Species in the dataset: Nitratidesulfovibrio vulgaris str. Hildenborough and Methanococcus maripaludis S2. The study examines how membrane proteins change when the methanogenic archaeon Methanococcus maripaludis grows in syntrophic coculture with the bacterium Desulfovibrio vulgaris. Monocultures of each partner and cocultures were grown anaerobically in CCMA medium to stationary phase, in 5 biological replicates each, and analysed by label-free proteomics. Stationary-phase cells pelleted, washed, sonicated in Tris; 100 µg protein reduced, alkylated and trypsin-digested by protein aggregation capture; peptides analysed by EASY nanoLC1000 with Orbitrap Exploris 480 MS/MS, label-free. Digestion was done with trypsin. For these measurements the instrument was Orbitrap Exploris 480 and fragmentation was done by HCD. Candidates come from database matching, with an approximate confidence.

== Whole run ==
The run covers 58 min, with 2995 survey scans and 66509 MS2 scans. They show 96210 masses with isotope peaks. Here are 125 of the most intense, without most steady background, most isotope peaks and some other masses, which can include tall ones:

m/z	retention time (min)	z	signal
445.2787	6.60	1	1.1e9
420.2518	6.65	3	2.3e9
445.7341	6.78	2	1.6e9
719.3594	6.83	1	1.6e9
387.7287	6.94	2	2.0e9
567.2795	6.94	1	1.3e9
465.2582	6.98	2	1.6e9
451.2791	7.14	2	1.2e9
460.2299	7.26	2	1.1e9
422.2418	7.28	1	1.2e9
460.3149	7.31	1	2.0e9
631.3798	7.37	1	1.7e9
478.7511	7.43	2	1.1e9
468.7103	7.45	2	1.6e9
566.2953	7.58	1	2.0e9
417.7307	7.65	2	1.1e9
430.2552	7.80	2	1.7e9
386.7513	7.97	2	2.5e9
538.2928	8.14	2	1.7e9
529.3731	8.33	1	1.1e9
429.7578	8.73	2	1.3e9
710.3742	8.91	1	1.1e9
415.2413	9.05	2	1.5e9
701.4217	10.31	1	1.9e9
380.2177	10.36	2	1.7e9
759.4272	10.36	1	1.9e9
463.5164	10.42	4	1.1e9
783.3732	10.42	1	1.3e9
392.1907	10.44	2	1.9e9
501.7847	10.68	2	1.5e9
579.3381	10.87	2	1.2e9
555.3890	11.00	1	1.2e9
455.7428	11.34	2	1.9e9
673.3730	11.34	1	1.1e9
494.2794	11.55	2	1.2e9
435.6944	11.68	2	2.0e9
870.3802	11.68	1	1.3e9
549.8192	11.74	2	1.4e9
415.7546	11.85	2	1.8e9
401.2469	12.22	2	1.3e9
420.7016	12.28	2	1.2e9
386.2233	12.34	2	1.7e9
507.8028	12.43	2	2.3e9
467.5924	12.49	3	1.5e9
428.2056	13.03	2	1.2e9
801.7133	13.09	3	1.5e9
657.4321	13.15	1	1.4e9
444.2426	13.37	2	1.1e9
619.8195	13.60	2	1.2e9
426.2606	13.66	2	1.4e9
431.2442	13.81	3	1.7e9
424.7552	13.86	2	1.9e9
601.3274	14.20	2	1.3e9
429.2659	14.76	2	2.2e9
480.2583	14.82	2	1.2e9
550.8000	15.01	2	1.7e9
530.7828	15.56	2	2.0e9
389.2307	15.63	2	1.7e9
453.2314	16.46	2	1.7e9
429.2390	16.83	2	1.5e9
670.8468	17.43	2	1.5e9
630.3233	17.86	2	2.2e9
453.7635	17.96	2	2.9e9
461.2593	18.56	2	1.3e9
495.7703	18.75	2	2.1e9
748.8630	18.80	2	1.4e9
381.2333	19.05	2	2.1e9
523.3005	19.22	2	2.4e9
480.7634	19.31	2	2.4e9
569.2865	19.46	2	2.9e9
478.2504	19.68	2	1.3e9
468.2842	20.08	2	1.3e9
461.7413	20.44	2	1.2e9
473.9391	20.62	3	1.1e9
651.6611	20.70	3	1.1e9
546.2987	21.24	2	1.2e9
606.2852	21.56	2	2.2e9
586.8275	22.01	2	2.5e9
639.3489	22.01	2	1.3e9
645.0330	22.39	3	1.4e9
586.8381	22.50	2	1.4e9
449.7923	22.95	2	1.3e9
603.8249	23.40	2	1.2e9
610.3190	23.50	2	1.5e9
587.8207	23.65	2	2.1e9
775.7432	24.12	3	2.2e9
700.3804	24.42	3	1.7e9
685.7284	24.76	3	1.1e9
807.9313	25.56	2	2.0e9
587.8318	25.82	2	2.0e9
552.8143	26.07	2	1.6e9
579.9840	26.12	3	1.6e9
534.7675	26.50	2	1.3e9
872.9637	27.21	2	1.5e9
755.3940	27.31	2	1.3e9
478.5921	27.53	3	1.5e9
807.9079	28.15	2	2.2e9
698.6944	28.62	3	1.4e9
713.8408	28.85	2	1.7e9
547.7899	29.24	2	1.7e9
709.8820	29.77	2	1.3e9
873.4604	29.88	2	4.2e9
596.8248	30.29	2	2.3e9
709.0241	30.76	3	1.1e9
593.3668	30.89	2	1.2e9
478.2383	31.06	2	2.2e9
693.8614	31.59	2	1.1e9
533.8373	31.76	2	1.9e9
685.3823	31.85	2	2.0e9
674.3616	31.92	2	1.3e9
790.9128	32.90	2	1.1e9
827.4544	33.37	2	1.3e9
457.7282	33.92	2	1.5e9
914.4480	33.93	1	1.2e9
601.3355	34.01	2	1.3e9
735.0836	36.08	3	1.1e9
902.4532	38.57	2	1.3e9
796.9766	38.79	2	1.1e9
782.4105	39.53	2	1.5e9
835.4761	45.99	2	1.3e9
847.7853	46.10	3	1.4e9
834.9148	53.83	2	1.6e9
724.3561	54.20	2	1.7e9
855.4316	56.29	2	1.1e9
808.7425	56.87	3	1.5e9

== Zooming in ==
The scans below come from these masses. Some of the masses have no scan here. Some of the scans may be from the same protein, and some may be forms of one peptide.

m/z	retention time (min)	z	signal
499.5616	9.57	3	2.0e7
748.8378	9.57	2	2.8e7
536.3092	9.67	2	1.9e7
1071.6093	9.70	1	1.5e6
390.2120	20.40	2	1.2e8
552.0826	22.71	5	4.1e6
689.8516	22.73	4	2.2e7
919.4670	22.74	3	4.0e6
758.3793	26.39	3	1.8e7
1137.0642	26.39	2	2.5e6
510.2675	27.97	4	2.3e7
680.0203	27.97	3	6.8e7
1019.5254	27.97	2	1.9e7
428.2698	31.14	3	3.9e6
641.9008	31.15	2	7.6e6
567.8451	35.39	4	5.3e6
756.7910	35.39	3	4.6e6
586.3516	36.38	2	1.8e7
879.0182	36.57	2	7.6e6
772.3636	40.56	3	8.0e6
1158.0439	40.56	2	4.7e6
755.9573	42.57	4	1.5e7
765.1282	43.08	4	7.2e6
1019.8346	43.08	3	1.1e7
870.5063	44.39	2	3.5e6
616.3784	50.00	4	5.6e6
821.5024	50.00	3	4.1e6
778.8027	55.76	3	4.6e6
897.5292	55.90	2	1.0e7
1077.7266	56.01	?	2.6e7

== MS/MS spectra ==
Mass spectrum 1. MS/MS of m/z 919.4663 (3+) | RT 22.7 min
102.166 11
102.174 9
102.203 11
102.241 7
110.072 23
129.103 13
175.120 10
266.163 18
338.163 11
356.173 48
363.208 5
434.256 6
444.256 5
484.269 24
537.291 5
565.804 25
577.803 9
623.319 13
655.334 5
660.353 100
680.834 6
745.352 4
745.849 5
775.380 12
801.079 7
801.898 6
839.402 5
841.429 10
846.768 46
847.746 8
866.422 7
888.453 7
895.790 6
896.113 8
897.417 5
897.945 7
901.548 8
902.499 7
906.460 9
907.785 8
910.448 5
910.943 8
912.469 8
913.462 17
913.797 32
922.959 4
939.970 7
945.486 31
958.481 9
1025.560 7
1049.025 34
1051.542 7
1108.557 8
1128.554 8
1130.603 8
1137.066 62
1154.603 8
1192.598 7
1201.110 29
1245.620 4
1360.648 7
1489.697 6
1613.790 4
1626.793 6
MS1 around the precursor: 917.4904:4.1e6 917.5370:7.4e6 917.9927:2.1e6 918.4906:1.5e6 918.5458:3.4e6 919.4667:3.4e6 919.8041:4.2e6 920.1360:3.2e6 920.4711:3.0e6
Best match: AFHKGNSVAIEIEDDGKGIDPEKMR, 99%
Source protein: Chemotaxis protein CheA (cheA-3, Q72AC5, Nitratidesulfovibrio vulgaris)
Marked peaks: 110.072: imm. H; 175.120: y1; 266.163: internal-HK; 338.163: b3-H2O; 356.173: b3; 434.256: y3; 484.269: b4; 537.291: y9(2+); 565.804: y10(2+); 577.803: b11(2+); 623.319: y11(2+); 655.334: b6; 660.353: y5; 680.834: y12(2+); 745.352: y13(2+); 745.849: y13(2+) 13C; 775.380: y6; 801.079: y22(3+); 801.898: y14(2+); 841.429: b8; 846.768: y23(3+); 866.422: y15(2+); 888.453: y7; 895.790: y24(3+); 897.945: b17-NH3(2+); 906.460: b17(2+); 912.469: b9; 913.462: prec-H2O(3+); 913.797: prec-NH3(3+); 922.959: y16(2+); 945.486: y8; 958.481: y17(2+); 1025.560: b10; 1049.025: b20(2+); 1051.542: y19(2+); 1108.557: y20(2+); 1128.554: y21-NH3(2+); 1130.603: y10; 1137.066: y21(2+); 1154.603: b11; 1192.598: y22-NH3(2+); 1201.110: y22(2+); 1245.620: y11; 1360.648: y12; 1489.697: y13; 1626.793: b15

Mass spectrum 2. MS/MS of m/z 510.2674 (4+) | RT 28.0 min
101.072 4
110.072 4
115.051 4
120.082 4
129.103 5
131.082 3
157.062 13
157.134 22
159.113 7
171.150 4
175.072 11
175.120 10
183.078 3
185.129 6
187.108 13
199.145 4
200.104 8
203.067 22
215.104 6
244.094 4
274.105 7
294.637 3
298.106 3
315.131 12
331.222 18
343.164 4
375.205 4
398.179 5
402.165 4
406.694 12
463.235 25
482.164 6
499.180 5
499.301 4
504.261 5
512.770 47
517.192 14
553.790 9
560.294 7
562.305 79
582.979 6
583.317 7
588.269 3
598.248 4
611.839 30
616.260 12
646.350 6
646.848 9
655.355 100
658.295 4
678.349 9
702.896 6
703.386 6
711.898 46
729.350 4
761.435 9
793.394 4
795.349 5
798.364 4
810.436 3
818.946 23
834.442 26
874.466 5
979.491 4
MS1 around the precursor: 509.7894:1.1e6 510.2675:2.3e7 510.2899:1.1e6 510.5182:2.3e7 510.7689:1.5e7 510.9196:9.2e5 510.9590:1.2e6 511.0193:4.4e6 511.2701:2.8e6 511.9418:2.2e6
Best match: SDAQDVLSVVVIHDNDRR, 99%
Source protein: Chemotaxis protein CheA (cheA-3, Q72AC5, Nitratidesulfovibrio vulgaris)
Marked peaks: 101.072: imm. Q; 110.072: imm. H; 159.113: internal-SV-CO; 171.150: internal-VV-CO; 175.072: a2; 175.120: y1; 187.108: internal-SV; 199.145: internal-VV; 200.104: internal-AQ; 203.067: b2; 215.104: internal-DV; 244.094: internal-QD; 274.105: b3; 315.131: internal-DAQ; 331.222: y2; 343.164: internal-QDV; 375.205: y9(3+); 398.179: y6-NH3(2+); 402.165: b4; 406.694: y6(2+); 463.235: y7(2+); 482.164: internal-HDND; 499.180: b5-H2O; 504.261: y8-NH3(2+); 512.770: y8(2+); 517.192: b5; 553.790: y9-NH3(2+); 560.294: y4; 562.305: y9(2+); 588.269: a6; 598.248: b6-H2O; 611.839: y10(2+); 616.260: b6; 646.350: y11-H2O(2+); 646.848: y11-NH3(2+); 655.355: y11(2+); 658.295: y5-NH3; 702.896: y12-H2O(2+); 703.386: y12-NH3(2+); 711.898: y12(2+); 729.350: b7; 761.435: y13(2+); 795.349: y6-NH3; 798.364: b8-H2O; 810.436: y14-NH3(2+); 818.946: y14(2+); 874.466: y15-NH3(2+)

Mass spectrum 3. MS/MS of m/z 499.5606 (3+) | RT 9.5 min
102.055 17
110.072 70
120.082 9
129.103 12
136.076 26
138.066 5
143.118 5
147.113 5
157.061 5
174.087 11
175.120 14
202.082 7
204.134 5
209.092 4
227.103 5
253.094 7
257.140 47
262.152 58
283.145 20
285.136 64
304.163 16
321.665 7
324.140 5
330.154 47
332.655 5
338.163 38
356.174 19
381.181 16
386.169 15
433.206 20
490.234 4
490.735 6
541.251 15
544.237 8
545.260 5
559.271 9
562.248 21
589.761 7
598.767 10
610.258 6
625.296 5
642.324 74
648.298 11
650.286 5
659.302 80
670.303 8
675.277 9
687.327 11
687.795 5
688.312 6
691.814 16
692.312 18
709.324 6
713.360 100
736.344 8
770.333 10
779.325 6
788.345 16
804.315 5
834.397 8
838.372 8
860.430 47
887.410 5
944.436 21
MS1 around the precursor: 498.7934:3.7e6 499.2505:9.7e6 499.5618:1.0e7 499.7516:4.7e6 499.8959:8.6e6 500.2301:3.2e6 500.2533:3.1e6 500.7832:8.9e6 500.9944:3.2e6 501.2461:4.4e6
Best match: NSVDHGVEPEEER, 99%
Source protein: Chemotaxis protein CheA (cheA-3, Q72AC5, Nitratidesulfovibrio vulgaris)
Marked peaks: 102.055: imm. E; 110.072: imm. H; 174.087: a2; 175.120: y1; 202.082: b2; 209.092: internal-EP-H2O; 227.103: internal-EP; 253.094: internal-DH; 304.163: y2; 330.154: y5(2+); 433.206: y3; 541.251: y9(2+); 544.237: y4-H2O; 562.248: y4; 589.761: y10-H2O(2+); 598.767: y10(2+); 610.258: b6; 648.298: y11(2+); 659.302: y5; 691.814: y12(2+); 692.312: y12(2+) 13C; 709.324: b7; 770.333: y6-H2O; 788.345: y6; 838.372: b8; 887.410: y7; 944.436: y8
Probable co-eluting peptide: HFAPPADSR (2+, m/z 499.25): 262.152: y2; 285.136: b2; 356.174: b3; 642.324: y6; 713.360: y7; 736.344: b7; 860.430: y8

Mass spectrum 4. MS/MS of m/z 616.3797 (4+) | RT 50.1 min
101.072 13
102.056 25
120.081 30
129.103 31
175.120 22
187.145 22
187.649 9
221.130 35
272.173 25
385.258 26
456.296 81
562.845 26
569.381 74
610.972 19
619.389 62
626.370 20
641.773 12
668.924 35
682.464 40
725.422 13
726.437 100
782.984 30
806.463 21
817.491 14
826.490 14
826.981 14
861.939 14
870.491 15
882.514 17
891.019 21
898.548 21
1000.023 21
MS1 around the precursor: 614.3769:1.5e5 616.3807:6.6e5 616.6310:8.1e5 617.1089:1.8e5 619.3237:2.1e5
Best match: KAVTLRGEVLGIVDLSELLALPR, 99%
Source protein: Chemotaxis protein CheA (cheA-3, Q72AC5, Nitratidesulfovibrio vulgaris)
Marked peaks: 102.056: imm. E; 175.120: y1; 272.173: y2; 385.258: y3; 456.296: y4; 562.845: b11(2+); 569.381: y5; 619.389: b12(2+); 668.924: b13(2+); 682.464: y6; 726.437: b14(2+); 782.984: b15(2+); 817.491: b16-H2O(2+); 826.490: b16(2+); 891.019: b17(2+); 898.548: y8

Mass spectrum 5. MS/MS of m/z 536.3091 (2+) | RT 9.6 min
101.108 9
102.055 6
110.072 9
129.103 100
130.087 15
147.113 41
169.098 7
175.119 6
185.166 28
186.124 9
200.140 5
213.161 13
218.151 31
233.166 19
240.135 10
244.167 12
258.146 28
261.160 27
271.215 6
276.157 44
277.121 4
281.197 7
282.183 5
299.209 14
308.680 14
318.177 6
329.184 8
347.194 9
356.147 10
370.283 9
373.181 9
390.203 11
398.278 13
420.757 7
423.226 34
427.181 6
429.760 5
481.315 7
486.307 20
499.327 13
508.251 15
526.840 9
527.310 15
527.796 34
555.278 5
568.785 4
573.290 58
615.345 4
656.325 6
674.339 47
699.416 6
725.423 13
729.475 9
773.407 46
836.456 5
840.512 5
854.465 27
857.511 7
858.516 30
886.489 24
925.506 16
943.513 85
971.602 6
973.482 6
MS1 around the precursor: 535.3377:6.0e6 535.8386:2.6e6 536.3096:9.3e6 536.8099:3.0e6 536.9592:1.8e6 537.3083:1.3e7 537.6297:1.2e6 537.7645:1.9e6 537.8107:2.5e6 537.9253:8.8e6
Best match: KGIVTPEEAK, 99%
Source protein: Chemotaxis protein CheA (cheA-3, Q72AC5, Nitratidesulfovibrio vulgaris)
Marked peaks: 101.108: a1; 102.055: imm. E; 129.103: y1-H2O; 130.087: y1-NH3; 147.113: y1; 169.098: b2-NH3; 185.166: internal-IV-CO; 186.124: b2; 200.140: y2-H2O; 213.161: internal-IV; 218.151: y2; 271.215: a3; 281.197: b3-H2O; 282.183: b3-NH3; 299.209: b3; 329.184: y3-H2O; 347.194: y3; 356.147: internal-PEE; 370.283: a4; 398.278: b4; 427.181: internal-PEEA; 481.315: b5-H2O; 499.327: b5; 527.796: prec-NH3(2+); 555.278: y5-H2O; 573.290: y5; 656.325: y6-H2O; 674.339: y6; 725.423: b7; 773.407: y7; 836.456: b8-H2O; 854.465: b8; 886.489: y8; 925.506: b9; 943.513: y9

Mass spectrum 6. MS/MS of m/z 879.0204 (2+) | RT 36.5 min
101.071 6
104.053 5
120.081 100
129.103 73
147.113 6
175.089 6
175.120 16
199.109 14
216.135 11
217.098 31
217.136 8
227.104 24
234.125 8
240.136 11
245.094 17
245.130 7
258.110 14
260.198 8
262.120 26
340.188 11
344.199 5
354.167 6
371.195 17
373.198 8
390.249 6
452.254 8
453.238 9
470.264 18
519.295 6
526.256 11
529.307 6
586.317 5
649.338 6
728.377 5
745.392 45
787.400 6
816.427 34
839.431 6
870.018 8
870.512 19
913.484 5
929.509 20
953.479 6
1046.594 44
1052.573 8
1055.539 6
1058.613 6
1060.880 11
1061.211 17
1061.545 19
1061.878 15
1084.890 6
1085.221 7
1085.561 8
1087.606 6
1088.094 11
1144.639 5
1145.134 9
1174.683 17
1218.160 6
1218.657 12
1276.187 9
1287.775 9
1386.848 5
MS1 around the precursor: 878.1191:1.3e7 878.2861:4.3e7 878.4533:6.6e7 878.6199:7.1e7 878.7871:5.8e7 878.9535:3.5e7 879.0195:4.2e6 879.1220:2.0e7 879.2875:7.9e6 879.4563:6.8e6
Best match: QEIVIKPLGAYLGDLK, 90%
Source protein: Chemotaxis protein CheA (cheA-3, Q72AC5, Nitratidesulfovibrio vulgaris)
Marked peaks: 101.071: a1; 129.103: y1-H2O; 147.113: y1; 258.110: b2; 260.198: y2; 354.167: b3-NH3; 371.195: b3; 452.254: b4-H2O; 453.238: b4-NH3; 470.264: b4; 870.018: prec-H2O(2+); 870.512: prec-NH3(2+); 1046.594: y10; 1174.683: y11; 1287.775: y12; 1386.848: y13

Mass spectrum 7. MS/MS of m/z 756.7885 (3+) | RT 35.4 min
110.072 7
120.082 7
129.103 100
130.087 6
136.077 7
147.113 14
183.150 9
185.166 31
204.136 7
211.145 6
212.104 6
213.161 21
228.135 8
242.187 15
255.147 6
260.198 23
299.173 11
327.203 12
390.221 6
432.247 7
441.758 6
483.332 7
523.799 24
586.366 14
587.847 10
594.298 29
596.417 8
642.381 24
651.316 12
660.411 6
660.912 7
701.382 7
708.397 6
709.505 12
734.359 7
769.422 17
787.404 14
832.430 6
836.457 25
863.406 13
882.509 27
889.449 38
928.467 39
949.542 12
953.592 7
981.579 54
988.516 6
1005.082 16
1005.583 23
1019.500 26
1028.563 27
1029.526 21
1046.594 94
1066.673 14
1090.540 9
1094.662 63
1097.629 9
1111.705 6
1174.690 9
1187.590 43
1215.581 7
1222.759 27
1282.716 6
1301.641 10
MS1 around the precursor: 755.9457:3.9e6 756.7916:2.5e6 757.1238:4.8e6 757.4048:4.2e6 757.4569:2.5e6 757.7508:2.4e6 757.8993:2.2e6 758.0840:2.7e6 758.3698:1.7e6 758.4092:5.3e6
Compared with scan 6, the neutral mass is about 511.32 Da heavier. Recurring here: that scan's y1, y2, y10 and y11. Moved by the same mass: scan 6's b2 to 769.422 (b6 here), b3 to 882.509 (b7 here), b4 to 981.579 (b8 here).
Best match: LLERQEIVIKPLGAYLGDLK, 99%
Source protein: Chemotaxis protein CheA (cheA-3, Q72AC5, Nitratidesulfovibrio vulgaris)
Marked peaks: 129.103: y1-H2O; 130.087: y1-NH3; 136.077: imm. Y; 147.113: y1; 183.150: internal-PL-CO; 185.166: internal-IV-CO; 211.145: internal-PL; 213.161: internal-IV; 242.187: y2-H2O; 260.198: y2; 390.221: y7(2+); 432.247: y4; 441.758: b7(2+); 523.799: y10(2+); 587.847: y11(2+); 660.411: b11(2+); 660.912: b11(2+) 13C; 708.397: y6; 769.422: b6; 836.457: y8; 882.509: b7; 949.542: y9; 981.579: b8; 1005.082: b18(2+); 1005.583: b18(2+) 13C; 1046.594: y10; 1066.673: a9; 1094.662: b9; 1174.690: y11; 1222.759: b10
Probable co-eluting peptide: KAAVILISDGEANVGMDPVTAAK (3+, m/z 757.41): 483.332: b5; 596.417: b6; 701.382: y7; 709.505: b7; 832.430: y8; 889.449: y9; 988.516: y10; 1097.629: b11

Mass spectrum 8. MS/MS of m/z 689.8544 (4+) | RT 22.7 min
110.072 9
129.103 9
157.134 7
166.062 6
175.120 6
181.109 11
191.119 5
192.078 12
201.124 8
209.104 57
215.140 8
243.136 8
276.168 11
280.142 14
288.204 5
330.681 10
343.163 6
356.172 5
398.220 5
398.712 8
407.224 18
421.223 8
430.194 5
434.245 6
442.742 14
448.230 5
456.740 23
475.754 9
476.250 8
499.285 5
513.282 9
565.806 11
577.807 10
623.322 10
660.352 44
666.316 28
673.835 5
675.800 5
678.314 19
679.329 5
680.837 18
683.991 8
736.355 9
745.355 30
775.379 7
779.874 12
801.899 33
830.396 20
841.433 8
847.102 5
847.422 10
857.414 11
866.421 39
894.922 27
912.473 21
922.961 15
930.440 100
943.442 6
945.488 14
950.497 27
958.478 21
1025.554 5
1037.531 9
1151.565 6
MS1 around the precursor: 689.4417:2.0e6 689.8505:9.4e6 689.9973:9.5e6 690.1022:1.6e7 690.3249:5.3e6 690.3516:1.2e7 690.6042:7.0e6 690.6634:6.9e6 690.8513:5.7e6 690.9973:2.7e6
The same neutral mass as scan 1, in a different charge state and at about the same time. Shared peaks include scan 1's y10(2+), y11(2+), y12(2+), y13(2+), y14(2+), y15(2+), y16(2+) and y17(2+).
Best match: AFHKGNSVAIEIEDDGKGIDPEKMR, 98%
Source protein: Chemotaxis protein CheA (cheA-3, Q72AC5, Nitratidesulfovibrio vulgaris)
Marked peaks: 110.072: imm. H; 175.120: y1; 191.119: a2; 215.140: internal-IE-CO; 243.136: internal-IE; 330.681: y5(2+); 356.172: b3; 421.223: b8(2+); 448.230: b9-NH3(2+); 456.740: b9(2+); 513.282: b10(2+); 565.806: y10(2+); 577.807: b11(2+); 623.322: y11(2+); 660.352: y5; 680.837: y12(2+); 736.355: y13-H2O(2+); 745.355: y13(2+); 775.379: y6; 801.899: y14(2+); 841.433: b8; 857.414: y15-H2O(2+); 866.421: y15(2+); 912.473: b9; 922.961: y16(2+); 945.488: y8; 958.478: y17(2+); 1025.554: b10
Probable co-eluting peptide: DLNSPEYTVVSR (2+, m/z 690.35): 343.163: b3; 430.194: b4; 950.497: y8; 1037.531: y9

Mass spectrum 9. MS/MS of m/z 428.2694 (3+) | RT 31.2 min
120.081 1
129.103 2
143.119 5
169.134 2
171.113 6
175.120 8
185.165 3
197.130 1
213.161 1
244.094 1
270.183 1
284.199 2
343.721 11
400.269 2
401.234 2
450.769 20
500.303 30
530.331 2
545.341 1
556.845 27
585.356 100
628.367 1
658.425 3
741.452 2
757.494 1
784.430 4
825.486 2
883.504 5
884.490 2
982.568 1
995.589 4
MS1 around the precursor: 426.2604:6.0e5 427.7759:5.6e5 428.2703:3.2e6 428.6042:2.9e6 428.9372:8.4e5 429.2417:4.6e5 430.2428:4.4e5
Best match: LGLVVDRLLER, 99%
Source protein: Chemotaxis protein CheA (cheA-3, Q72AC5, Nitratidesulfovibrio vulgaris)
Marked peaks: 143.119: a2; 171.113: b2; 175.120: y1; 185.165: internal-LV-CO; 213.161: internal-LV; 270.183: internal-GLV; 284.199: b3; 343.721: y5(2+); 401.234: y6(2+); 450.769: y7(2+); 500.303: y8(2+); 530.331: y4; 556.845: y9(2+); 585.356: y10(2+); 784.430: y6-NH3; 883.504: y7-NH3; 982.568: y8-NH3

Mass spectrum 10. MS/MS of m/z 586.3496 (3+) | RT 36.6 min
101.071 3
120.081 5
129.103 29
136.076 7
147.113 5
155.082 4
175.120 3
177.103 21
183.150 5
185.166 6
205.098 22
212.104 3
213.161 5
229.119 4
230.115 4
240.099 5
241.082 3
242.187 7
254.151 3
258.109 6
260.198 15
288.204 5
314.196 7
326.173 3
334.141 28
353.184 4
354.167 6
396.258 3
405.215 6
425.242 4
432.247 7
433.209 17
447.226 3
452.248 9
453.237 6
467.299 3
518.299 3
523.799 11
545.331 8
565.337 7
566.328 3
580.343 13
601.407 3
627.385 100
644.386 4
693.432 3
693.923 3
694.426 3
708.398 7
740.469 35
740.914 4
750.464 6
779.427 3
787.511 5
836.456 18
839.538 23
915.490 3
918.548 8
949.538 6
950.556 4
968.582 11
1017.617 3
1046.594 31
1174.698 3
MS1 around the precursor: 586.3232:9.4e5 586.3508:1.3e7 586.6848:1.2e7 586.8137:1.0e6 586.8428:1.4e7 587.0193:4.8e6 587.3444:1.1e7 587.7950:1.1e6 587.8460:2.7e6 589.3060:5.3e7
The same neutral mass as scan 6, at another charge and at about the same time. Recurring here: scan 6's b2, y1, y2 and y10.
Best match: QEIVIKPLGAYLGDLK, 99%
Source protein: Chemotaxis protein CheA (cheA-3, Q72AC5, Nitratidesulfovibrio vulgaris)
Marked peaks: 101.071: a1; 129.103: y1-H2O; 136.076: imm. Y; 147.113: y1; 230.115: a2; 240.099: b2-H2O; 241.082: b2-NH3; 242.187: y2-H2O; 258.109: b2; 260.198: y2; 353.184: b3-H2O; 354.167: b3-NH3; 405.215: internal-LGAY; 432.247: y4; 452.248: b4-H2O; 453.237: b4-NH3; 523.799: y10(2+); 545.331: y5; 565.337: b5-H2O; 580.343: prec-H2O(3+); 644.386: y12(2+); 693.432: b6-H2O; 693.923: y13(2+); 694.426: y13(2+) 13C; 708.398: y6; 740.914: b14-NH3(2+); 750.464: y14(2+); 779.427: y7; 836.456: y8; 949.538: y9; 1046.594: y10
Probable co-eluting peptide: GFEVIPIEIR (2+, m/z 586.84): 175.120: y1; 205.098: b2; 288.204: y2; 334.141: b3; 433.209: b4; 627.385: y5; 740.469: y6; 839.538: y7; 968.582: y8

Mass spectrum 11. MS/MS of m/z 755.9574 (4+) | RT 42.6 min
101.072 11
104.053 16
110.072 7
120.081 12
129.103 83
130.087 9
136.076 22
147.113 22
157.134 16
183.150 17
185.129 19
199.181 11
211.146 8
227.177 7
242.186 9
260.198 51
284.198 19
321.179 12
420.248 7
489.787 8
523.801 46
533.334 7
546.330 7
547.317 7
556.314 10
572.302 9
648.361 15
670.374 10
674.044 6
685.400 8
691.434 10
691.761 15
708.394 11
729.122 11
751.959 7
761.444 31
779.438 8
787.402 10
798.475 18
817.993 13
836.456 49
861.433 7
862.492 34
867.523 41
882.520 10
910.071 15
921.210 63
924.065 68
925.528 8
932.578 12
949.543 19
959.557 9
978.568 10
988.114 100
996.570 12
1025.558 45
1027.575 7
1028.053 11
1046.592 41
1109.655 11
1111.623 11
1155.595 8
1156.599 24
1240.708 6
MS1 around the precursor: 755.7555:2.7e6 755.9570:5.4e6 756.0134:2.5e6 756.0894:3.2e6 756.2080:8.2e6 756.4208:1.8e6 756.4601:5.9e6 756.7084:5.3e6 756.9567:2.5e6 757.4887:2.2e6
Compared with scan 7, the neutral mass is about 752.46 Da heavier. Recurring here: that scan's y1, y2, y6, y8, y9, y10 and y10(2+). Moved by the same mass, divided by the ion's charge: that scan's b7(2+) to 817.993 (b14(2+) here).
Best match: LGLVVDRLLERQEIVIKPLGAYLGDLK, 90%
Source protein: Chemotaxis protein CheA (cheA-3, Q72AC5, Nitratidesulfovibrio vulgaris)
Marked peaks: 101.072: imm. Q; 129.103: y1-H2O; 130.087: y1-NH3; 136.076: imm. Y; 147.113: y1; 183.150: internal-PL-CO; 211.146: internal-PL; 242.186: y2-H2O; 260.198: y2; 284.198: b3; 523.801: y10(2+); 546.330: b10-NH3(2+); 691.434: b18(3+); 708.394: y6; 729.122: b19(3+); 761.444: b13(2+); 779.438: y7; 817.993: b14(2+); 836.456: y8; 867.523: b15(2+); 921.210: b25(3+); 924.065: b16(2+); 949.543: y9; 988.114: b17(2+); 1046.592: y10
Probable co-eluting peptide: ILKESNLPTLMYTLDIVSSK (3+, m/z 755.76): 227.177: b2; 321.179: y3; 420.248: y4; 533.334: y5; 648.361: y6; 798.475: b7; 862.492: y8; 1025.558: y9; 1156.599: y10; 1240.708: b11

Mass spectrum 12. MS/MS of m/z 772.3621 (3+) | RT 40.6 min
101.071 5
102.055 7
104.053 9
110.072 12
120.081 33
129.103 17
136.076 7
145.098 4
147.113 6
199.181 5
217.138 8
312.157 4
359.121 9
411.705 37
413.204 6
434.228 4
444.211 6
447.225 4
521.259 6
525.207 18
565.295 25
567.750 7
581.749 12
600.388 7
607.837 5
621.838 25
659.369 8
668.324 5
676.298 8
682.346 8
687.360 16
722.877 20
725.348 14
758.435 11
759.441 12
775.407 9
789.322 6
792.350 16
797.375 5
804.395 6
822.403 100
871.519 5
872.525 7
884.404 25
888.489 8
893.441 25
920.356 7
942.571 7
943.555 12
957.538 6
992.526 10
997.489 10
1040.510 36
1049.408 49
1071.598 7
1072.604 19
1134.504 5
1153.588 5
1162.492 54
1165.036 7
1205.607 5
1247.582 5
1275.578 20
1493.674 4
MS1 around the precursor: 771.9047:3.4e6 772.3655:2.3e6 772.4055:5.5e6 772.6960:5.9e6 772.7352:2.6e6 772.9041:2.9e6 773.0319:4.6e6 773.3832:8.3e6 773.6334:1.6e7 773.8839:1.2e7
Best match: AMDDREAMELIFAPGFSSAEK, 99%
Source protein: Chemotaxis protein CheA (cheA-3, Q72AC5, Nitratidesulfovibrio vulgaris)
Marked peaks: 102.055: imm. E; 104.053: imm. M; 120.081: imm. F; 129.103: y1-H2O; 147.113: y1; 411.705: y8(2+); 434.228: y4; 447.225: y9(2+); 521.259: y5; 525.207: b9(2+); 581.749: b10(2+); 668.324: y6; 725.348: y7; 789.322: b7; 804.395: y8-H2O; 822.403: y8; 893.441: y9; 920.356: b8; 1040.510: y10; 1049.408: b9; 1134.504: a10; 1153.588: y11; 1162.492: b10; 1247.582: a11; 1275.578: b11; 1493.674: b13
Probable co-eluting peptide: AGDDIEAIVWLQGR (2+, m/z 771.90): 359.121: b4; 659.369: y5; 758.435: y6; 871.519: y7; 1071.598: y9

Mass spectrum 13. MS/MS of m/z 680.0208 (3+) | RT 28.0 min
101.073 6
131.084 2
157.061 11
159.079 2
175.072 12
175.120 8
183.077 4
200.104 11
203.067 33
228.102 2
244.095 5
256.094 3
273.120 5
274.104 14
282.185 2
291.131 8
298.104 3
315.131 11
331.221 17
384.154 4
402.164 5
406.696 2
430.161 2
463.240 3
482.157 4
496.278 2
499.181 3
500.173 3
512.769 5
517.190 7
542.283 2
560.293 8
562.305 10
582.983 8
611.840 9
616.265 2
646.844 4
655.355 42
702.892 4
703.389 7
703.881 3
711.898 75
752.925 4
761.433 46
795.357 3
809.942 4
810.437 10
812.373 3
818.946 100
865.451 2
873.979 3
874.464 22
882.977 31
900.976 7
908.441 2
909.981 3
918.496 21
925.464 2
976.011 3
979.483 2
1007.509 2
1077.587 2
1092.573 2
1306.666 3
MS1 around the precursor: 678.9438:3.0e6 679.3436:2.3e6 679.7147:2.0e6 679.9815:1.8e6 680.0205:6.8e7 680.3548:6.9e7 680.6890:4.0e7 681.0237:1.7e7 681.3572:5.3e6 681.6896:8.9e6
Same neutral mass as scan 2, in a different charge state and at about the same time. The peaks in common include that scan's y7(2+), y8(2+), y9(2+), y10(2+), y11(2+), y12(2+), y13(2+) and y14(2+).
Best match: SDAQDVLSVVVIHDNDRR, 99%
Source protein: Chemotaxis protein CheA (cheA-3, Q72AC5, Nitratidesulfovibrio vulgaris)
Marked peaks: 101.073: imm. Q; 175.072: a2; 175.120: y1; 200.104: internal-AQ; 203.067: b2; 244.095: internal-QD; 256.094: b3-H2O; 274.104: b3; 315.131: internal-DAQ; 331.221: y2; 384.154: b4-H2O; 402.164: b4; 406.696: y6(2+); 430.161: internal-DAQD; 463.240: y7(2+); 499.181: b5-H2O; 512.769: y8(2+); 517.190: b5; 542.283: y4-H2O; 560.293: y4; 562.305: y9(2+); 611.840: y10(2+); 616.265: b6; 646.844: y11-NH3(2+); 655.355: y11(2+); 702.892: y12-H2O(2+); 703.389: y12-NH3(2+); 711.898: y12(2+); 752.925: y13-NH3(2+); 761.433: y13(2+); 795.357: y6-NH3; 809.942: y14-H2O(2+); 810.437: y14-NH3(2+); 812.373: y6; 818.946: y14(2+); 874.464: y15-NH3(2+); 882.977: y15(2+); 908.441: y7-NH3; 909.981: y16-NH3(2+); 918.496: y16(2+); 925.464: y7; 976.011: y17(2+); 1007.509: y8-NH3

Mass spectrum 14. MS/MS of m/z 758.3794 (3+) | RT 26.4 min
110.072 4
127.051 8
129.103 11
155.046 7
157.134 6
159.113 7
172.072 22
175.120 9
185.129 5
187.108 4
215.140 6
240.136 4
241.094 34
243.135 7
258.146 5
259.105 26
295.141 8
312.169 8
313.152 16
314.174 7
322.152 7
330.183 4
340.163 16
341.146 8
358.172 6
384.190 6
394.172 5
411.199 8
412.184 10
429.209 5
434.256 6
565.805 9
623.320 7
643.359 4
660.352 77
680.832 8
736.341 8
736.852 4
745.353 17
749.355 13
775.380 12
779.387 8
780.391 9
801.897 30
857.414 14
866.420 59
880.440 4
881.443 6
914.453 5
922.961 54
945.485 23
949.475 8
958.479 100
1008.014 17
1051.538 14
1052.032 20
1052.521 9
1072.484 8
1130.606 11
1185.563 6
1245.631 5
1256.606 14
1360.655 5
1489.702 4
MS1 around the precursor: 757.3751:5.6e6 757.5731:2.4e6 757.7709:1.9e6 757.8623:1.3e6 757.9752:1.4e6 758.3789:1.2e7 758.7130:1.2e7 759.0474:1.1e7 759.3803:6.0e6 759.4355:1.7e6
Compared with scan 1, this peptide measures about 483.26 Da lighter. Recurring here: scan 1's y12(2+), y13, y13(2+), y14(2+), y15(2+), y16(2+), y17(2+) and y19(2+). Shifted by that mass: that scan's b6 to 172.072 (b2 here), b8 to 358.172 (b4 here), b9 to 429.209 (b5 here).
Best match: GNSVAIEIEDDGKGIDPEKMR, 99%
Source protein: Chemotaxis protein CheA (cheA-3, Q72AC5, Nitratidesulfovibrio vulgaris)
Marked peaks: 155.046: b2-NH3; 157.134: internal-AI-CO; 159.113: internal-SV-CO; 172.072: b2; 175.120: y1; 185.129: internal-AI; 187.108: internal-SV; 215.140: internal-IE-CO; 240.136: internal-EK-H2O; 241.094: b3-H2O; 243.135: internal-IE; 258.146: internal-EK; 259.105: b3; 314.174: internal-AIE; 340.163: b4-H2O; 341.146: b4-NH3; 358.172: b4; 411.199: b5-H2O; 412.184: b5-NH3; 429.209: b5; 434.256: y3; 565.805: y10(2+); 623.320: y11(2+); 660.352: y5; 680.832: y12(2+); 745.353: y13(2+); 775.380: y6; 801.897: y14(2+); 857.414: y15-H2O(2+); 866.420: y15(2+); 914.453: y16-NH3(2+); 922.961: y16(2+); 945.485: y8; 949.475: y17-H2O(2+); 958.479: y17(2+); 1008.014: y18(2+); 1051.538: y19(2+); 1052.032: y19(2+) 13C; 1130.606: y10; 1245.631: y11; 1360.655: y12; 1489.702: y13

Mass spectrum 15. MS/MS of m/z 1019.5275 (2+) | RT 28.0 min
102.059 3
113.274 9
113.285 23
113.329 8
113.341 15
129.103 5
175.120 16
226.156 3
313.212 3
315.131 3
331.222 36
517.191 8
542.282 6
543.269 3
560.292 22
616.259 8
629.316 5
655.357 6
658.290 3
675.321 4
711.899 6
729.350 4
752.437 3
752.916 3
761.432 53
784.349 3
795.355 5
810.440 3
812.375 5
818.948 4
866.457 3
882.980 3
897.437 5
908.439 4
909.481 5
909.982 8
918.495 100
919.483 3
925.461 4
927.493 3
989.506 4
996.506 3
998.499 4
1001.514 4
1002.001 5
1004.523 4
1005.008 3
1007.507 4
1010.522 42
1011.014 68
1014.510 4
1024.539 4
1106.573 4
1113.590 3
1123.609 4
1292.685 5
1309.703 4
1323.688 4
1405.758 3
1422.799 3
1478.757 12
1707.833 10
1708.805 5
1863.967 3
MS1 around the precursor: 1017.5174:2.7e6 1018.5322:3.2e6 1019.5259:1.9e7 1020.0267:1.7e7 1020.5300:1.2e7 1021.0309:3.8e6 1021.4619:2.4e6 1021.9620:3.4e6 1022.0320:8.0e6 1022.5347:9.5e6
Same neutral mass as scan 2, at another charge and at about the same time. Recurring here: that scan's b7, y1, y2, y4, y11(2+), y12(2+), y13(2+) and y14(2+).
Best match: SDAQDVLSVVVIHDNDRR, 99%
Source protein: Chemotaxis protein CheA (cheA-3, Q72AC5, Nitratidesulfovibrio vulgaris)
Marked peaks: 175.120: y1; 313.212: y2-H2O; 315.131: internal-DAQ; 331.222: y2; 517.191: b5; 542.282: y4-H2O; 543.269: y4-NH3; 560.292: y4; 616.259: b6; 655.357: y11(2+); 658.290: y5-NH3; 675.321: y5; 711.899: y12(2+); 729.350: b7; 752.437: y13-H2O(2+); 752.916: y13-NH3(2+); 761.432: y13(2+); 795.355: y6-NH3; 810.440: y14-NH3(2+); 812.375: y6; 818.948: y14(2+); 882.980: y15(2+); 897.437: b9-H2O; 908.439: y7-NH3; 909.481: y16-H2O(2+); 909.982: y16-NH3(2+); 918.495: y16(2+); 925.461: y7; 996.506: b10-H2O; 1007.507: y8-NH3; 1010.522: prec-H2O(2+); 1011.014: prec-NH3(2+); 1014.510: b10; 1024.539: y8; 1106.573: y9-NH3; 1113.590: b11; 1123.609: y9; 1292.685: y11-NH3; 1309.703: y11; 1405.758: y12-NH3; 1422.799: y12; 1478.757: b14; 1707.833: b16

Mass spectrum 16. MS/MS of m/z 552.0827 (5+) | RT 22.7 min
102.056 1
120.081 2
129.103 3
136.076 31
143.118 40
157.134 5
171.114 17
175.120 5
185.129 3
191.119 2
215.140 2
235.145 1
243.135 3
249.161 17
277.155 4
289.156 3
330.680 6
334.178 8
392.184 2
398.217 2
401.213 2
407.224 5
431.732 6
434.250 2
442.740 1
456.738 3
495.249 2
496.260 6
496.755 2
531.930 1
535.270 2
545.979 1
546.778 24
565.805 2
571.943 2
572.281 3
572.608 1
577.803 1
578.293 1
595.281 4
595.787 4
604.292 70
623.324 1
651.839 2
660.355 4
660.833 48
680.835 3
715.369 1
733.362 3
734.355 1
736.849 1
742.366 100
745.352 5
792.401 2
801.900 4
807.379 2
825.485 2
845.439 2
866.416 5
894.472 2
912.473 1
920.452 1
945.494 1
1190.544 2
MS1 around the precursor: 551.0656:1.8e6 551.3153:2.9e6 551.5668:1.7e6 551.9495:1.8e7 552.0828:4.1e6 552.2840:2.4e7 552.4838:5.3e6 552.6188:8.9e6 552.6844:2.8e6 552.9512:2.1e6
Same neutral mass as scan 1, at another charge and at about the same time. The peaks in common include scan 1's y5, y8, y10(2+), y11(2+), y12(2+), y13(2+), y14(2+) and y15(2+).
Best match: AFHKGNSVAIEIEDDGKGIDPEKMR, 99%
Source protein: Chemotaxis protein CheA (cheA-3, Q72AC5, Nitratidesulfovibrio vulgaris)
Marked peaks: 102.056: imm. E; 120.081: imm. F; 175.120: y1; 191.119: a2; 330.680: y5(2+); 434.250: y3; 456.738: b9(2+); 565.805: y10(2+); 577.803: b11(2+); 623.324: y11(2+); 660.355: y5; 680.835: y12(2+); 736.849: y13-NH3(2+); 742.366: b7; 745.352: y13(2+); 801.900: y14(2+); 866.416: y15(2+); 894.472: b9-H2O; 912.473: b9; 945.494: y8

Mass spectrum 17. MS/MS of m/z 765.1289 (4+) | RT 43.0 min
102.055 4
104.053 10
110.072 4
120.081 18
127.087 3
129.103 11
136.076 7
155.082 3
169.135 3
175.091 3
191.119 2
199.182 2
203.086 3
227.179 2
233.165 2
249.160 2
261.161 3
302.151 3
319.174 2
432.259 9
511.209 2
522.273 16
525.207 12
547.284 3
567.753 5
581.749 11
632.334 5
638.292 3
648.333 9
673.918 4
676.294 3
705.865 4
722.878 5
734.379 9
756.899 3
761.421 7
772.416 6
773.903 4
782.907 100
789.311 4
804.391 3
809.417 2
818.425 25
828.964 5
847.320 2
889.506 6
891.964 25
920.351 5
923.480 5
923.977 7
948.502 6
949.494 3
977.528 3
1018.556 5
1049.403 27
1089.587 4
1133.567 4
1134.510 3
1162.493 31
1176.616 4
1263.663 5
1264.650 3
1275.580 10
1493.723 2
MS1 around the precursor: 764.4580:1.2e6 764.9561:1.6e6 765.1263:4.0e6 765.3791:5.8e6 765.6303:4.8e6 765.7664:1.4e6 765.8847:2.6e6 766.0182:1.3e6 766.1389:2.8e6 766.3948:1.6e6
Against scan 12, the neutral mass is about 742.42 Da heavier. Shared peaks include scan 12's b9, b9(2+), b10, b10(2+) and b11. Moved by the same mass, divided by the ion's charge: scan 12's y5 to 1263.663 (y12 here), y8(2+) to 782.907 (y15(2+) here), y9(2+) to 818.425 (y16(2+) here).
Best match: AMDDREAMELIFAPGFSSAEKITDISGR, 99%
Source protein: Chemotaxis protein CheA (cheA-3, Q72AC5, Nitratidesulfovibrio vulgaris)
Marked peaks: 102.055: imm. E; 104.053: imm. M; 120.081: imm. F; 127.087: internal-PG-CO; 155.082: internal-PG; 175.091: a2; 199.182: internal-LI-CO; 203.086: b2; 227.179: internal-LI; 233.165: internal-IF-CO; 261.161: internal-IF; 302.151: y3-NH3; 319.174: y3; 432.259: y4; 522.273: y15(3+); 525.207: b9(2+); 547.284: y5; 581.749: b10(2+); 632.334: y12(2+); 638.292: b11(2+); 648.333: y6; 705.865: y13(2+); 734.379: y14(2+); 761.421: y7; 773.903: y15-H2O(2+); 782.907: y15(2+); 809.417: y16-H2O(2+); 818.425: y16(2+); 889.506: y8; 891.964: y17(2+); 948.502: y18(2+); 1018.556: y9; 1049.403: b9; 1089.587: y10; 1162.493: b10; 1176.616: y11; 1263.663: y12; 1275.580: b11; 1493.723: y27(2+)

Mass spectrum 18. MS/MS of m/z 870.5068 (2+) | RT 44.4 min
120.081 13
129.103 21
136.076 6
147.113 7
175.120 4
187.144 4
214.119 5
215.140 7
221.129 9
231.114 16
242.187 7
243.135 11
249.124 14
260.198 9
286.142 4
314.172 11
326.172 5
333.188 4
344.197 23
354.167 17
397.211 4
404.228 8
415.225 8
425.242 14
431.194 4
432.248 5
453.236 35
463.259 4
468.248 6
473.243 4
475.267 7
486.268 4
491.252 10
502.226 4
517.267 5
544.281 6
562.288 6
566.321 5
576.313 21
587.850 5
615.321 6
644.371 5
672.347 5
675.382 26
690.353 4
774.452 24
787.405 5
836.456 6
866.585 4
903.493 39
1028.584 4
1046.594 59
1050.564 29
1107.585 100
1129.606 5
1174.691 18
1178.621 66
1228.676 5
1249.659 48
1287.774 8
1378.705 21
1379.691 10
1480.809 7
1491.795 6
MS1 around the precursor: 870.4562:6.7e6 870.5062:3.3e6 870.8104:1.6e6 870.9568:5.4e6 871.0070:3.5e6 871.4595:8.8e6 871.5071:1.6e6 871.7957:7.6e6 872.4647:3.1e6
Compared with scan 6, this peptide measures about 17.03 Da lighter. Recurring here: that scan's y1, y2, y10, y11 and y12. Shifted by that mass: that scan's b3 to 354.167, b4 to 453.236.
Best match: [-17.0265]-QEIVIKPLGAYLGDLK, 99%
Source protein: Chemotaxis protein CheA (cheA-3, Q72AC5, Nitratidesulfovibrio vulgaris)
Marked peaks: 129.103: y1-H2O; 136.076: imm. Y; 147.113: y1; 242.187: y2-H2O; 260.198: y2; 286.142: internal-LGD; 326.172: a3; 354.167: b3; 415.225: y4-NH3; 425.242: a4; 432.248: y4; 453.236: b4; 566.321: b5; 587.850: y11(2+); 836.456: y8; 1028.584: y10-H2O; 1046.594: y10; 1174.691: y11; 1287.774: y12; 1480.809: b14
Probable co-eluting peptide: FTLEAAGFEVVTAATGR (2+, m/z 870.46): 175.120: y1; 249.124: b2; 333.188: y3; 404.228: y4; 475.267: y5; 491.252: b4; 562.288: b5; 576.313: y6; 675.382: y7; 690.353: b7; 774.452: y8; 903.493: y9; 1050.564: y10; 1107.585: y11; 1178.621: y12; 1249.659: y13; 1378.705: y14; 1491.795: y15

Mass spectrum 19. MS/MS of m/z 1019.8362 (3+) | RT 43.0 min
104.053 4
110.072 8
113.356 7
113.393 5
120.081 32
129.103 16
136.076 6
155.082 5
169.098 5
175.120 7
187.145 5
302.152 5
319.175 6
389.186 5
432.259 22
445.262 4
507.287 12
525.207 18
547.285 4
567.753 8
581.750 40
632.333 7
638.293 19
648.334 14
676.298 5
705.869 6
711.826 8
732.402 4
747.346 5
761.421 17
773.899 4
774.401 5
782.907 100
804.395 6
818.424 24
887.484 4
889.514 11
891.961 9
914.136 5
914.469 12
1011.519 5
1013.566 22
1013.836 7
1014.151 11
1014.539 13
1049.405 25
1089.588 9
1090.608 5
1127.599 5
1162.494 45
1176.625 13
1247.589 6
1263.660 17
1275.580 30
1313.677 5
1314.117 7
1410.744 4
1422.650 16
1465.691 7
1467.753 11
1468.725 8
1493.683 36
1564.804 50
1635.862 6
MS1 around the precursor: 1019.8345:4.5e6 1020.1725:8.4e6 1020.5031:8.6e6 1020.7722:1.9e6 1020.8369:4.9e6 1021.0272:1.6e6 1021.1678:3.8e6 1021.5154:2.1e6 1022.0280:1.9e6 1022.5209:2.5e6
The same neutral mass as scan 17, in a different charge state and at about the same time. Recurring here: that scan's y10, y11, y12, y12(2+), y13(2+), y15(2+), y16(2+) and y17(2+).
Best match: AMDDREAMELIFAPGFSSAEKITDISGR, 99%
Source protein: Chemotaxis protein CheA (cheA-3, Q72AC5, Nitratidesulfovibrio vulgaris)
Marked peaks: 104.053: imm. M; 120.081: imm. F; 155.082: internal-PG; 169.098: internal-AP; 175.120: y1; 302.152: internal-PGF; 319.175: y3; 389.186: internal-PGFS; 432.259: y4; 445.262: y8(2+); 525.207: b9(2+); 547.285: y5; 581.750: b10(2+); 632.333: y12(2+); 638.293: b11(2+); 648.334: y6; 705.869: y13(2+); 711.826: b12(2+); 747.346: b13(2+); 761.421: y7; 773.899: y15-H2O(2+); 774.401: y15-H2O(2+) 13C; 782.907: y15(2+); 818.424: y16(2+); 889.514: y8; 891.961: y17(2+); 914.136: y25(3+); 914.469: y25(3+) 13C; 1013.836: prec-H2O(3+); 1014.151: prec-NH3(3+); 1049.405: b9; 1089.588: y10; 1162.494: b10; 1176.625: y11; 1247.589: b23-NH3(2+); 1263.660: y12; 1275.580: b11; 1422.650: b12; 1465.691: a13; 1467.753: y14; 1493.683: b13; 1564.804: y15

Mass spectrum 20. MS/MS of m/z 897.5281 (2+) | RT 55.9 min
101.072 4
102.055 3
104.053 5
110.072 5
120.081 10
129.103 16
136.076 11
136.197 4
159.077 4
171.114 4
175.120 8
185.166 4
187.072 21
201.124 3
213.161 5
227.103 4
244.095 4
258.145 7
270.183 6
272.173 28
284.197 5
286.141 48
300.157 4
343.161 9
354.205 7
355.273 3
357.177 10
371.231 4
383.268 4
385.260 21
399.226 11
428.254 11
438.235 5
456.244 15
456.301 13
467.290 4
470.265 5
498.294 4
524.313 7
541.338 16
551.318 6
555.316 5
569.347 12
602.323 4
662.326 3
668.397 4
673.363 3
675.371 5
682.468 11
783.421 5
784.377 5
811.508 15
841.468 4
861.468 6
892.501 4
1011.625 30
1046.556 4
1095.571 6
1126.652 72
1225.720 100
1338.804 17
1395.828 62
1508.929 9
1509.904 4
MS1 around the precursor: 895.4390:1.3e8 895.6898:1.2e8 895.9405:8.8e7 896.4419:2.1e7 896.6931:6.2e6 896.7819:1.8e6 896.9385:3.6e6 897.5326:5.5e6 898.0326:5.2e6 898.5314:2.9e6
Against scan 4, this peptide measures about 668.45 Da lighter. Recurring here: scan 4's y1, y2, y3 and y6.
Best match: GEVLGIVDLSELLALPR, 99%
Source protein: Chemotaxis protein CheA (cheA-3, Q72AC5, Nitratidesulfovibrio vulgaris)
Marked peaks: 102.055: imm. E; 159.077: a2; 171.114: internal-LG; 175.120: y1; 185.166: internal-VL-CO; 187.072: b2; 201.124: internal-LS; 213.161: internal-VL; 258.145: a3; 270.183: internal-VLG; 272.173: y2; 284.197: internal-LGI; 286.141: b3; 371.231: a4; 383.268: internal-VLGI; 385.260: y3; 399.226: b4; 428.254: a5; 438.235: b5-H2O; 456.244: b5; 551.318: b6-H2O; 555.316: y10-NH3(2+); 668.397: b7; 682.468: y6; 783.421: b8; 811.508: y7; 1011.625: y9; 1126.652: y10; 1225.720: y11; 1338.804: y12; 1395.828: y13

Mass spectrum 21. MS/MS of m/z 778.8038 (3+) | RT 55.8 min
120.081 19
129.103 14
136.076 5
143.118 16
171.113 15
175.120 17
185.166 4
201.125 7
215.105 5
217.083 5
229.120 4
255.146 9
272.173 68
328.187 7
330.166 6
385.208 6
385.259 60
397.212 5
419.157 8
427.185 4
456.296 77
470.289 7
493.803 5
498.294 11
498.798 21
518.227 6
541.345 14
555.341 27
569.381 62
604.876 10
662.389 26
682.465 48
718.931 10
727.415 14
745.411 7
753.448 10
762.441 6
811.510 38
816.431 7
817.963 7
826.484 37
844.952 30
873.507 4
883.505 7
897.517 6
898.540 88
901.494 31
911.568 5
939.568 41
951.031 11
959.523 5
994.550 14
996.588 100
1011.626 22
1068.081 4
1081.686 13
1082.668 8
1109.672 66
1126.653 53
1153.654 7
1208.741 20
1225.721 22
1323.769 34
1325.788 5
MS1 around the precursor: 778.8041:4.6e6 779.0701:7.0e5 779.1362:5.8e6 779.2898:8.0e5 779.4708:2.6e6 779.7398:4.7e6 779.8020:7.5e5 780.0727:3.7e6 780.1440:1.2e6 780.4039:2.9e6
Against scan 4, this peptide measures about 128.10 Da lighter. The peaks in common include that scan's y1, y2, y3, y4, y5, y6 and y8. Shifted by that mass, divided by the ion's charge: scan 4's b11(2+) to 498.798 (b10(2+) here), b12(2+) to 555.341 (b11(2+) here), b13(2+) to 604.876 (b12(2+) here), b14(2+) to 662.389 (b13(2+) here), b15(2+) to 718.931 (b14(2+) here).
Best match: AVTLRGEVLGIVDLSELLALPR, 99%
Source protein: Chemotaxis protein CheA (cheA-3, Q72AC5, Nitratidesulfovibrio vulgaris)
Marked peaks: 143.118: a2; 171.113: b2; 175.120: y1; 201.125: internal-VT; 215.105: internal-VD; 217.083: internal-SE; 229.120: internal-EV; 255.146: y2-NH3; 272.173: y2; 328.187: internal-IVD; 330.166: internal-LSE; 385.208: internal-GIVD; 385.259: y3; 456.296: y4; 470.289: b9(2+); 498.798: b10(2+); 541.345: b5; 555.341: b11(2+); 569.381: y5; 604.876: b12(2+); 662.389: b13(2+); 682.465: y6; 718.931: b14(2+); 727.415: b7; 753.448: b15-H2O(2+); 762.441: b15(2+); 811.510: y7; 817.963: b16-H2O(2+); 826.484: b8; 883.505: b17(2+); 898.540: y8; 911.568: a9; 939.568: b9; 996.588: b10; 1011.626: y9; 1081.686: a11; 1109.672: b11; 1126.653: y10; 1208.741: b12; 1225.721: y11; 1323.769: b13

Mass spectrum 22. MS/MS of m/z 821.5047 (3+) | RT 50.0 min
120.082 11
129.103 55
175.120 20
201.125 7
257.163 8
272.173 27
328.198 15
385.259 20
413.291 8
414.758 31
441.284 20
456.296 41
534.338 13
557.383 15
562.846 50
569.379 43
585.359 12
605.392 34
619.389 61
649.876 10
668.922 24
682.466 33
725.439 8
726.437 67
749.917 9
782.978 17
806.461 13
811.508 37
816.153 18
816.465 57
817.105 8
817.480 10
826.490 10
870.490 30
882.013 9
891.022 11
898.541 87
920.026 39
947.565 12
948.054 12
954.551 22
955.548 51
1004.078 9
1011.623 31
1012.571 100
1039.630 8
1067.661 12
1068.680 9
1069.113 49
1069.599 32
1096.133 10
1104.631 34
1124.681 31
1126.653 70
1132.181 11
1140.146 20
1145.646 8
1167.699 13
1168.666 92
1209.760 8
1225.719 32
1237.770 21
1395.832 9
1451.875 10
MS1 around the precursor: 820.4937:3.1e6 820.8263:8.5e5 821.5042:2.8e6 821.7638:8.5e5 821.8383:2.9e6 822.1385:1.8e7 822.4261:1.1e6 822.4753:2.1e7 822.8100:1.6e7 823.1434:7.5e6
The same neutral mass as scan 4, at another charge and at about the same time. Recurring here: that scan's b17(2+), y1, y2, y3, y4, y5, y6 and y8.
Best match: KAVTLRGEVLGIVDLSELLALPR, 99%
Source protein: Chemotaxis protein CheA (cheA-3, Q72AC5, Nitratidesulfovibrio vulgaris)
Marked peaks: 175.120: y1; 201.125: internal-VT; 272.173: y2; 385.259: y3; 456.296: y4; 534.338: b10(2+); 562.846: b11(2+); 569.379: y5; 619.389: b12(2+); 668.922: b13(2+); 682.466: y6; 726.437: b14(2+); 782.978: b15(2+); 811.508: y7; 817.480: b16-H2O(2+); 826.490: b16(2+); 882.013: b17-H2O(2+); 891.022: b17(2+); 898.541: y8; 947.565: b18(2+); 1011.623: y9; 1039.630: b20(2+); 1067.661: b10; 1124.681: b11; 1126.653: y10; 1132.181: y21(2+); 1167.699: y22(2+); 1225.719: y11; 1237.770: b12; 1395.832: y13; 1451.875: b14
Probable co-eluting peptide: KGAALNAVQIAEELIDRDLVAVR (3+, m/z 822.14): 257.163: b3; 328.198: b4; 441.284: b5; 557.383: y5; 725.439: b8

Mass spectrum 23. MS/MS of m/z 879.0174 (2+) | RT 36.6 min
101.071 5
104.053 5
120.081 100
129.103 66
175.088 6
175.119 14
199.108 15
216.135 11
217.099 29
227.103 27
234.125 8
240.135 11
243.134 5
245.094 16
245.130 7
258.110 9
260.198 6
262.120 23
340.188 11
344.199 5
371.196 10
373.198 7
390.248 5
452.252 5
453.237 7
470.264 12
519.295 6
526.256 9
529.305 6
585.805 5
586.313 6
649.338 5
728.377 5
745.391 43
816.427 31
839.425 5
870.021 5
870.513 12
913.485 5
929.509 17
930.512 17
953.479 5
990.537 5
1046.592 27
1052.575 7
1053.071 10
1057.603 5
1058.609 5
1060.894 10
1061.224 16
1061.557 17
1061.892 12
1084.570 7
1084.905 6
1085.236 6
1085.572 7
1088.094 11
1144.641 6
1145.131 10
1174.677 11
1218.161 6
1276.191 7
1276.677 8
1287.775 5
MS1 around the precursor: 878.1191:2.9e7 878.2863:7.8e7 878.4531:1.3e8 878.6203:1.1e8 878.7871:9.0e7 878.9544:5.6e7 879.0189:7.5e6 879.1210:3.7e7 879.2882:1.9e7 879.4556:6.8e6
The same precursor as scan 6 and at about the same time. Shared peaks include scan 6's b2, b3, b4, y2, y10, y11 and y12.
Best match: QEIVIKPLGAYLGDLK, 90%
Source protein: Chemotaxis protein CheA (cheA-3, Q72AC5, Nitratidesulfovibrio vulgaris)
Marked peaks: 101.071: a1; 129.103: y1-H2O; 258.110: b2; 260.198: y2; 371.196: b3; 452.252: b4-H2O; 453.237: b4-NH3; 470.264: b4; 870.021: prec-H2O(2+); 870.513: prec-NH3(2+); 1046.592: y10; 1174.677: y11; 1287.775: y12

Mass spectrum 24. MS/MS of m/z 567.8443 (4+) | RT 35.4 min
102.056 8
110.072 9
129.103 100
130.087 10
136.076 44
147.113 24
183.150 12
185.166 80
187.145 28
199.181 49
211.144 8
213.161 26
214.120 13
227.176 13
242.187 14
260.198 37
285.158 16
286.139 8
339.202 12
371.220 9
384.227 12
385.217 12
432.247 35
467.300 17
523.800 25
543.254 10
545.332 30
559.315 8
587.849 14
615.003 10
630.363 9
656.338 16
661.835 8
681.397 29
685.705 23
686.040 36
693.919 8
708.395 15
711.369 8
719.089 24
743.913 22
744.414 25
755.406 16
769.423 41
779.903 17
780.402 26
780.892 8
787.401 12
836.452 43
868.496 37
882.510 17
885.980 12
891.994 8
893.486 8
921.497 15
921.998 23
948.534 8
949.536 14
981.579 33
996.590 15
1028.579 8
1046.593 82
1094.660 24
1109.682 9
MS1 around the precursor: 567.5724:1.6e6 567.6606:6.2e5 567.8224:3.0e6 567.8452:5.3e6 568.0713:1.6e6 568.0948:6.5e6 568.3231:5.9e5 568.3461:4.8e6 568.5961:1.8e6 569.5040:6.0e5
The same neutral mass as scan 7, in a different charge state and at about the same time. Shared peaks include that scan's y2, y4, y6, y8, y9, y10, y10(2+) and y11(2+).
Best match: LLERQEIVIKPLGAYLGDLK, 99%
Source protein: Chemotaxis protein CheA (cheA-3, Q72AC5, Nitratidesulfovibrio vulgaris)
Marked peaks: 102.056: imm. E; 129.103: y1-H2O; 130.087: y1-NH3; 136.076: imm. Y; 147.113: y1; 183.150: internal-PL-CO; 185.166: internal-IV-CO; 199.181: a2; 211.144: internal-PL; 213.161: internal-IV; 227.176: b2; 242.187: y2-H2O; 260.198: y2; 286.139: internal-LGD; 339.202: internal-PLGA; 385.217: b6(2+); 432.247: y4; 523.800: y10(2+); 543.254: internal-ERQE; 545.332: y5; 587.849: y11(2+); 681.397: y18(3+); 693.919: y13(2+); 708.395: y6; 719.089: y19(3+); 769.423: b6; 836.452: y8; 882.510: b7; 949.536: y9; 981.579: b8; 1028.579: y10-H2O; 1046.593: y10; 1094.660: b9

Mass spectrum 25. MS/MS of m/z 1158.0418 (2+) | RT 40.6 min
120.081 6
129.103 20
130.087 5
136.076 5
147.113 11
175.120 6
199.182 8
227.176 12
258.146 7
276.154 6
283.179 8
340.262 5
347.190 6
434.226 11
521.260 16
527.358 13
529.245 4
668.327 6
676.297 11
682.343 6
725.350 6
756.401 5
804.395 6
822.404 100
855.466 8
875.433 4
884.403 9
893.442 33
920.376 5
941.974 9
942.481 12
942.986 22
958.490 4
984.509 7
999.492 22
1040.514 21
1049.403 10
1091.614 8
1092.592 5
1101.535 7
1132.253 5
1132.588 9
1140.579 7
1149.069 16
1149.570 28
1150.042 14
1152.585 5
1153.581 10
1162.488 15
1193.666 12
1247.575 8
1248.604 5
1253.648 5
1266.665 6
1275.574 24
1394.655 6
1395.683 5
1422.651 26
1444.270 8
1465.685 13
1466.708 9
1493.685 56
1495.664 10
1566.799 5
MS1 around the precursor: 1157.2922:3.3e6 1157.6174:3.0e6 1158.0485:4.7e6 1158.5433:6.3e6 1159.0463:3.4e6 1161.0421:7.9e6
Same neutral mass as scan 12, in a different charge state and at about the same time. Shared peaks include that scan's y4, y5, y6, y7, y8, y9, y10 and y11.
Best match: AMDDREAMELIFAPGFSSAEK, 99%
Source protein: Chemotaxis protein CheA (cheA-3, Q72AC5, Nitratidesulfovibrio vulgaris)
Marked peaks: 120.081: imm. F; 129.103: y1-H2O; 130.087: y1-NH3; 147.113: y1; 199.182: internal-LI-CO; 227.176: internal-LI; 258.146: y2-H2O; 276.154: y2; 347.190: y3; 434.226: y4; 521.260: y5; 668.327: y6; 725.350: y7; 804.395: y8-H2O; 822.404: y8; 875.433: y9-H2O; 893.442: y9; 920.376: b8; 941.974: y17(2+); 942.481: y17(2+) 13C; 942.986: y17(2+) 13C2; 999.492: y18(2+); 1040.514: y10; 1049.403: b9; 1153.581: y11; 1162.488: b10; 1247.575: a11; 1266.665: y12; 1275.574: b11; 1394.655: a12; 1422.651: b12; 1465.685: a13; 1493.685: b13

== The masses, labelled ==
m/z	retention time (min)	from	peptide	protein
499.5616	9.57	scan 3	NSVDHGVEPEEER	cheA-3
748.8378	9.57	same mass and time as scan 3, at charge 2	NSVDHGVEPEEER	cheA-3
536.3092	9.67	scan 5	KGIVTPEEAK	cheA-3
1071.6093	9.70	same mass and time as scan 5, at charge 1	KGIVTPEEAK	cheA-3
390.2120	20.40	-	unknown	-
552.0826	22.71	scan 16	AFHKGNSVAIEIEDDGKGIDPEKMR	cheA-3
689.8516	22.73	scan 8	AFHKGNSVAIEIEDDGKGIDPEKMR	cheA-3
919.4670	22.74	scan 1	AFHKGNSVAIEIEDDGKGIDPEKMR	cheA-3
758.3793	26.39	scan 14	GNSVAIEIEDDGKGIDPEKMR	cheA-3
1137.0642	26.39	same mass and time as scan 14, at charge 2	GNSVAIEIEDDGKGIDPEKMR	cheA-3
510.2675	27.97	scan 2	SDAQDVLSVVVIHDNDRR	cheA-3
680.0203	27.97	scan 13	SDAQDVLSVVVIHDNDRR	cheA-3
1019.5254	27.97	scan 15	SDAQDVLSVVVIHDNDRR	cheA-3
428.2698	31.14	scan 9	LGLVVDRLLER	cheA-3
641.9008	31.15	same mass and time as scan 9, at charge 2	LGLVVDRLLER	cheA-3
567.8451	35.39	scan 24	LLERQEIVIKPLGAYLGDLK	cheA-3
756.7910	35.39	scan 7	LLERQEIVIKPLGAYLGDLK	cheA-3
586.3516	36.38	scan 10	QEIVIKPLGAYLGDLK	cheA-3
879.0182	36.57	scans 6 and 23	QEIVIKPLGAYLGDLK	cheA-3
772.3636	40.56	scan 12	AMDDREAMELIFAPGFSSAEK	cheA-3
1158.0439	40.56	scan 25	AMDDREAMELIFAPGFSSAEK	cheA-3
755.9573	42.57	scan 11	LGLVVDRLLERQEIVIKPLGAYLGDLK	cheA-3
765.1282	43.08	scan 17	AMDDREAMELIFAPGFSSAEKITDISGR	cheA-3
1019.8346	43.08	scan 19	AMDDREAMELIFAPGFSSAEKITDISGR	cheA-3
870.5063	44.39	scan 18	[-17.0265]-QEIVIKPLGAYLGDLK	cheA-3
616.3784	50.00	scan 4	KAVTLRGEVLGIVDLSELLALPR	cheA-3
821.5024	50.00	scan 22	KAVTLRGEVLGIVDLSELLALPR	cheA-3
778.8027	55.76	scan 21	AVTLRGEVLGIVDLSELLALPR	cheA-3
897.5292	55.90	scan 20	GEVLGIVDLSELLALPR	cheA-3
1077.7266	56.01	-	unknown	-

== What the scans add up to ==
- Scans 1, 2, 3, 4, 5, 6, 7, 8, 9, 10, 11, 12, 13, 14, 15, 16, 17, 18, 19, 20, 21, 22, 23, 24 and 25: 14 peptides of Chemotaxis protein CheA (cheA-3, Q72AC5, Nitratidesulfovibrio vulgaris). These scans cover residues 819-831, 846-870, 876-913 and 991-1058 of its 1089 residues.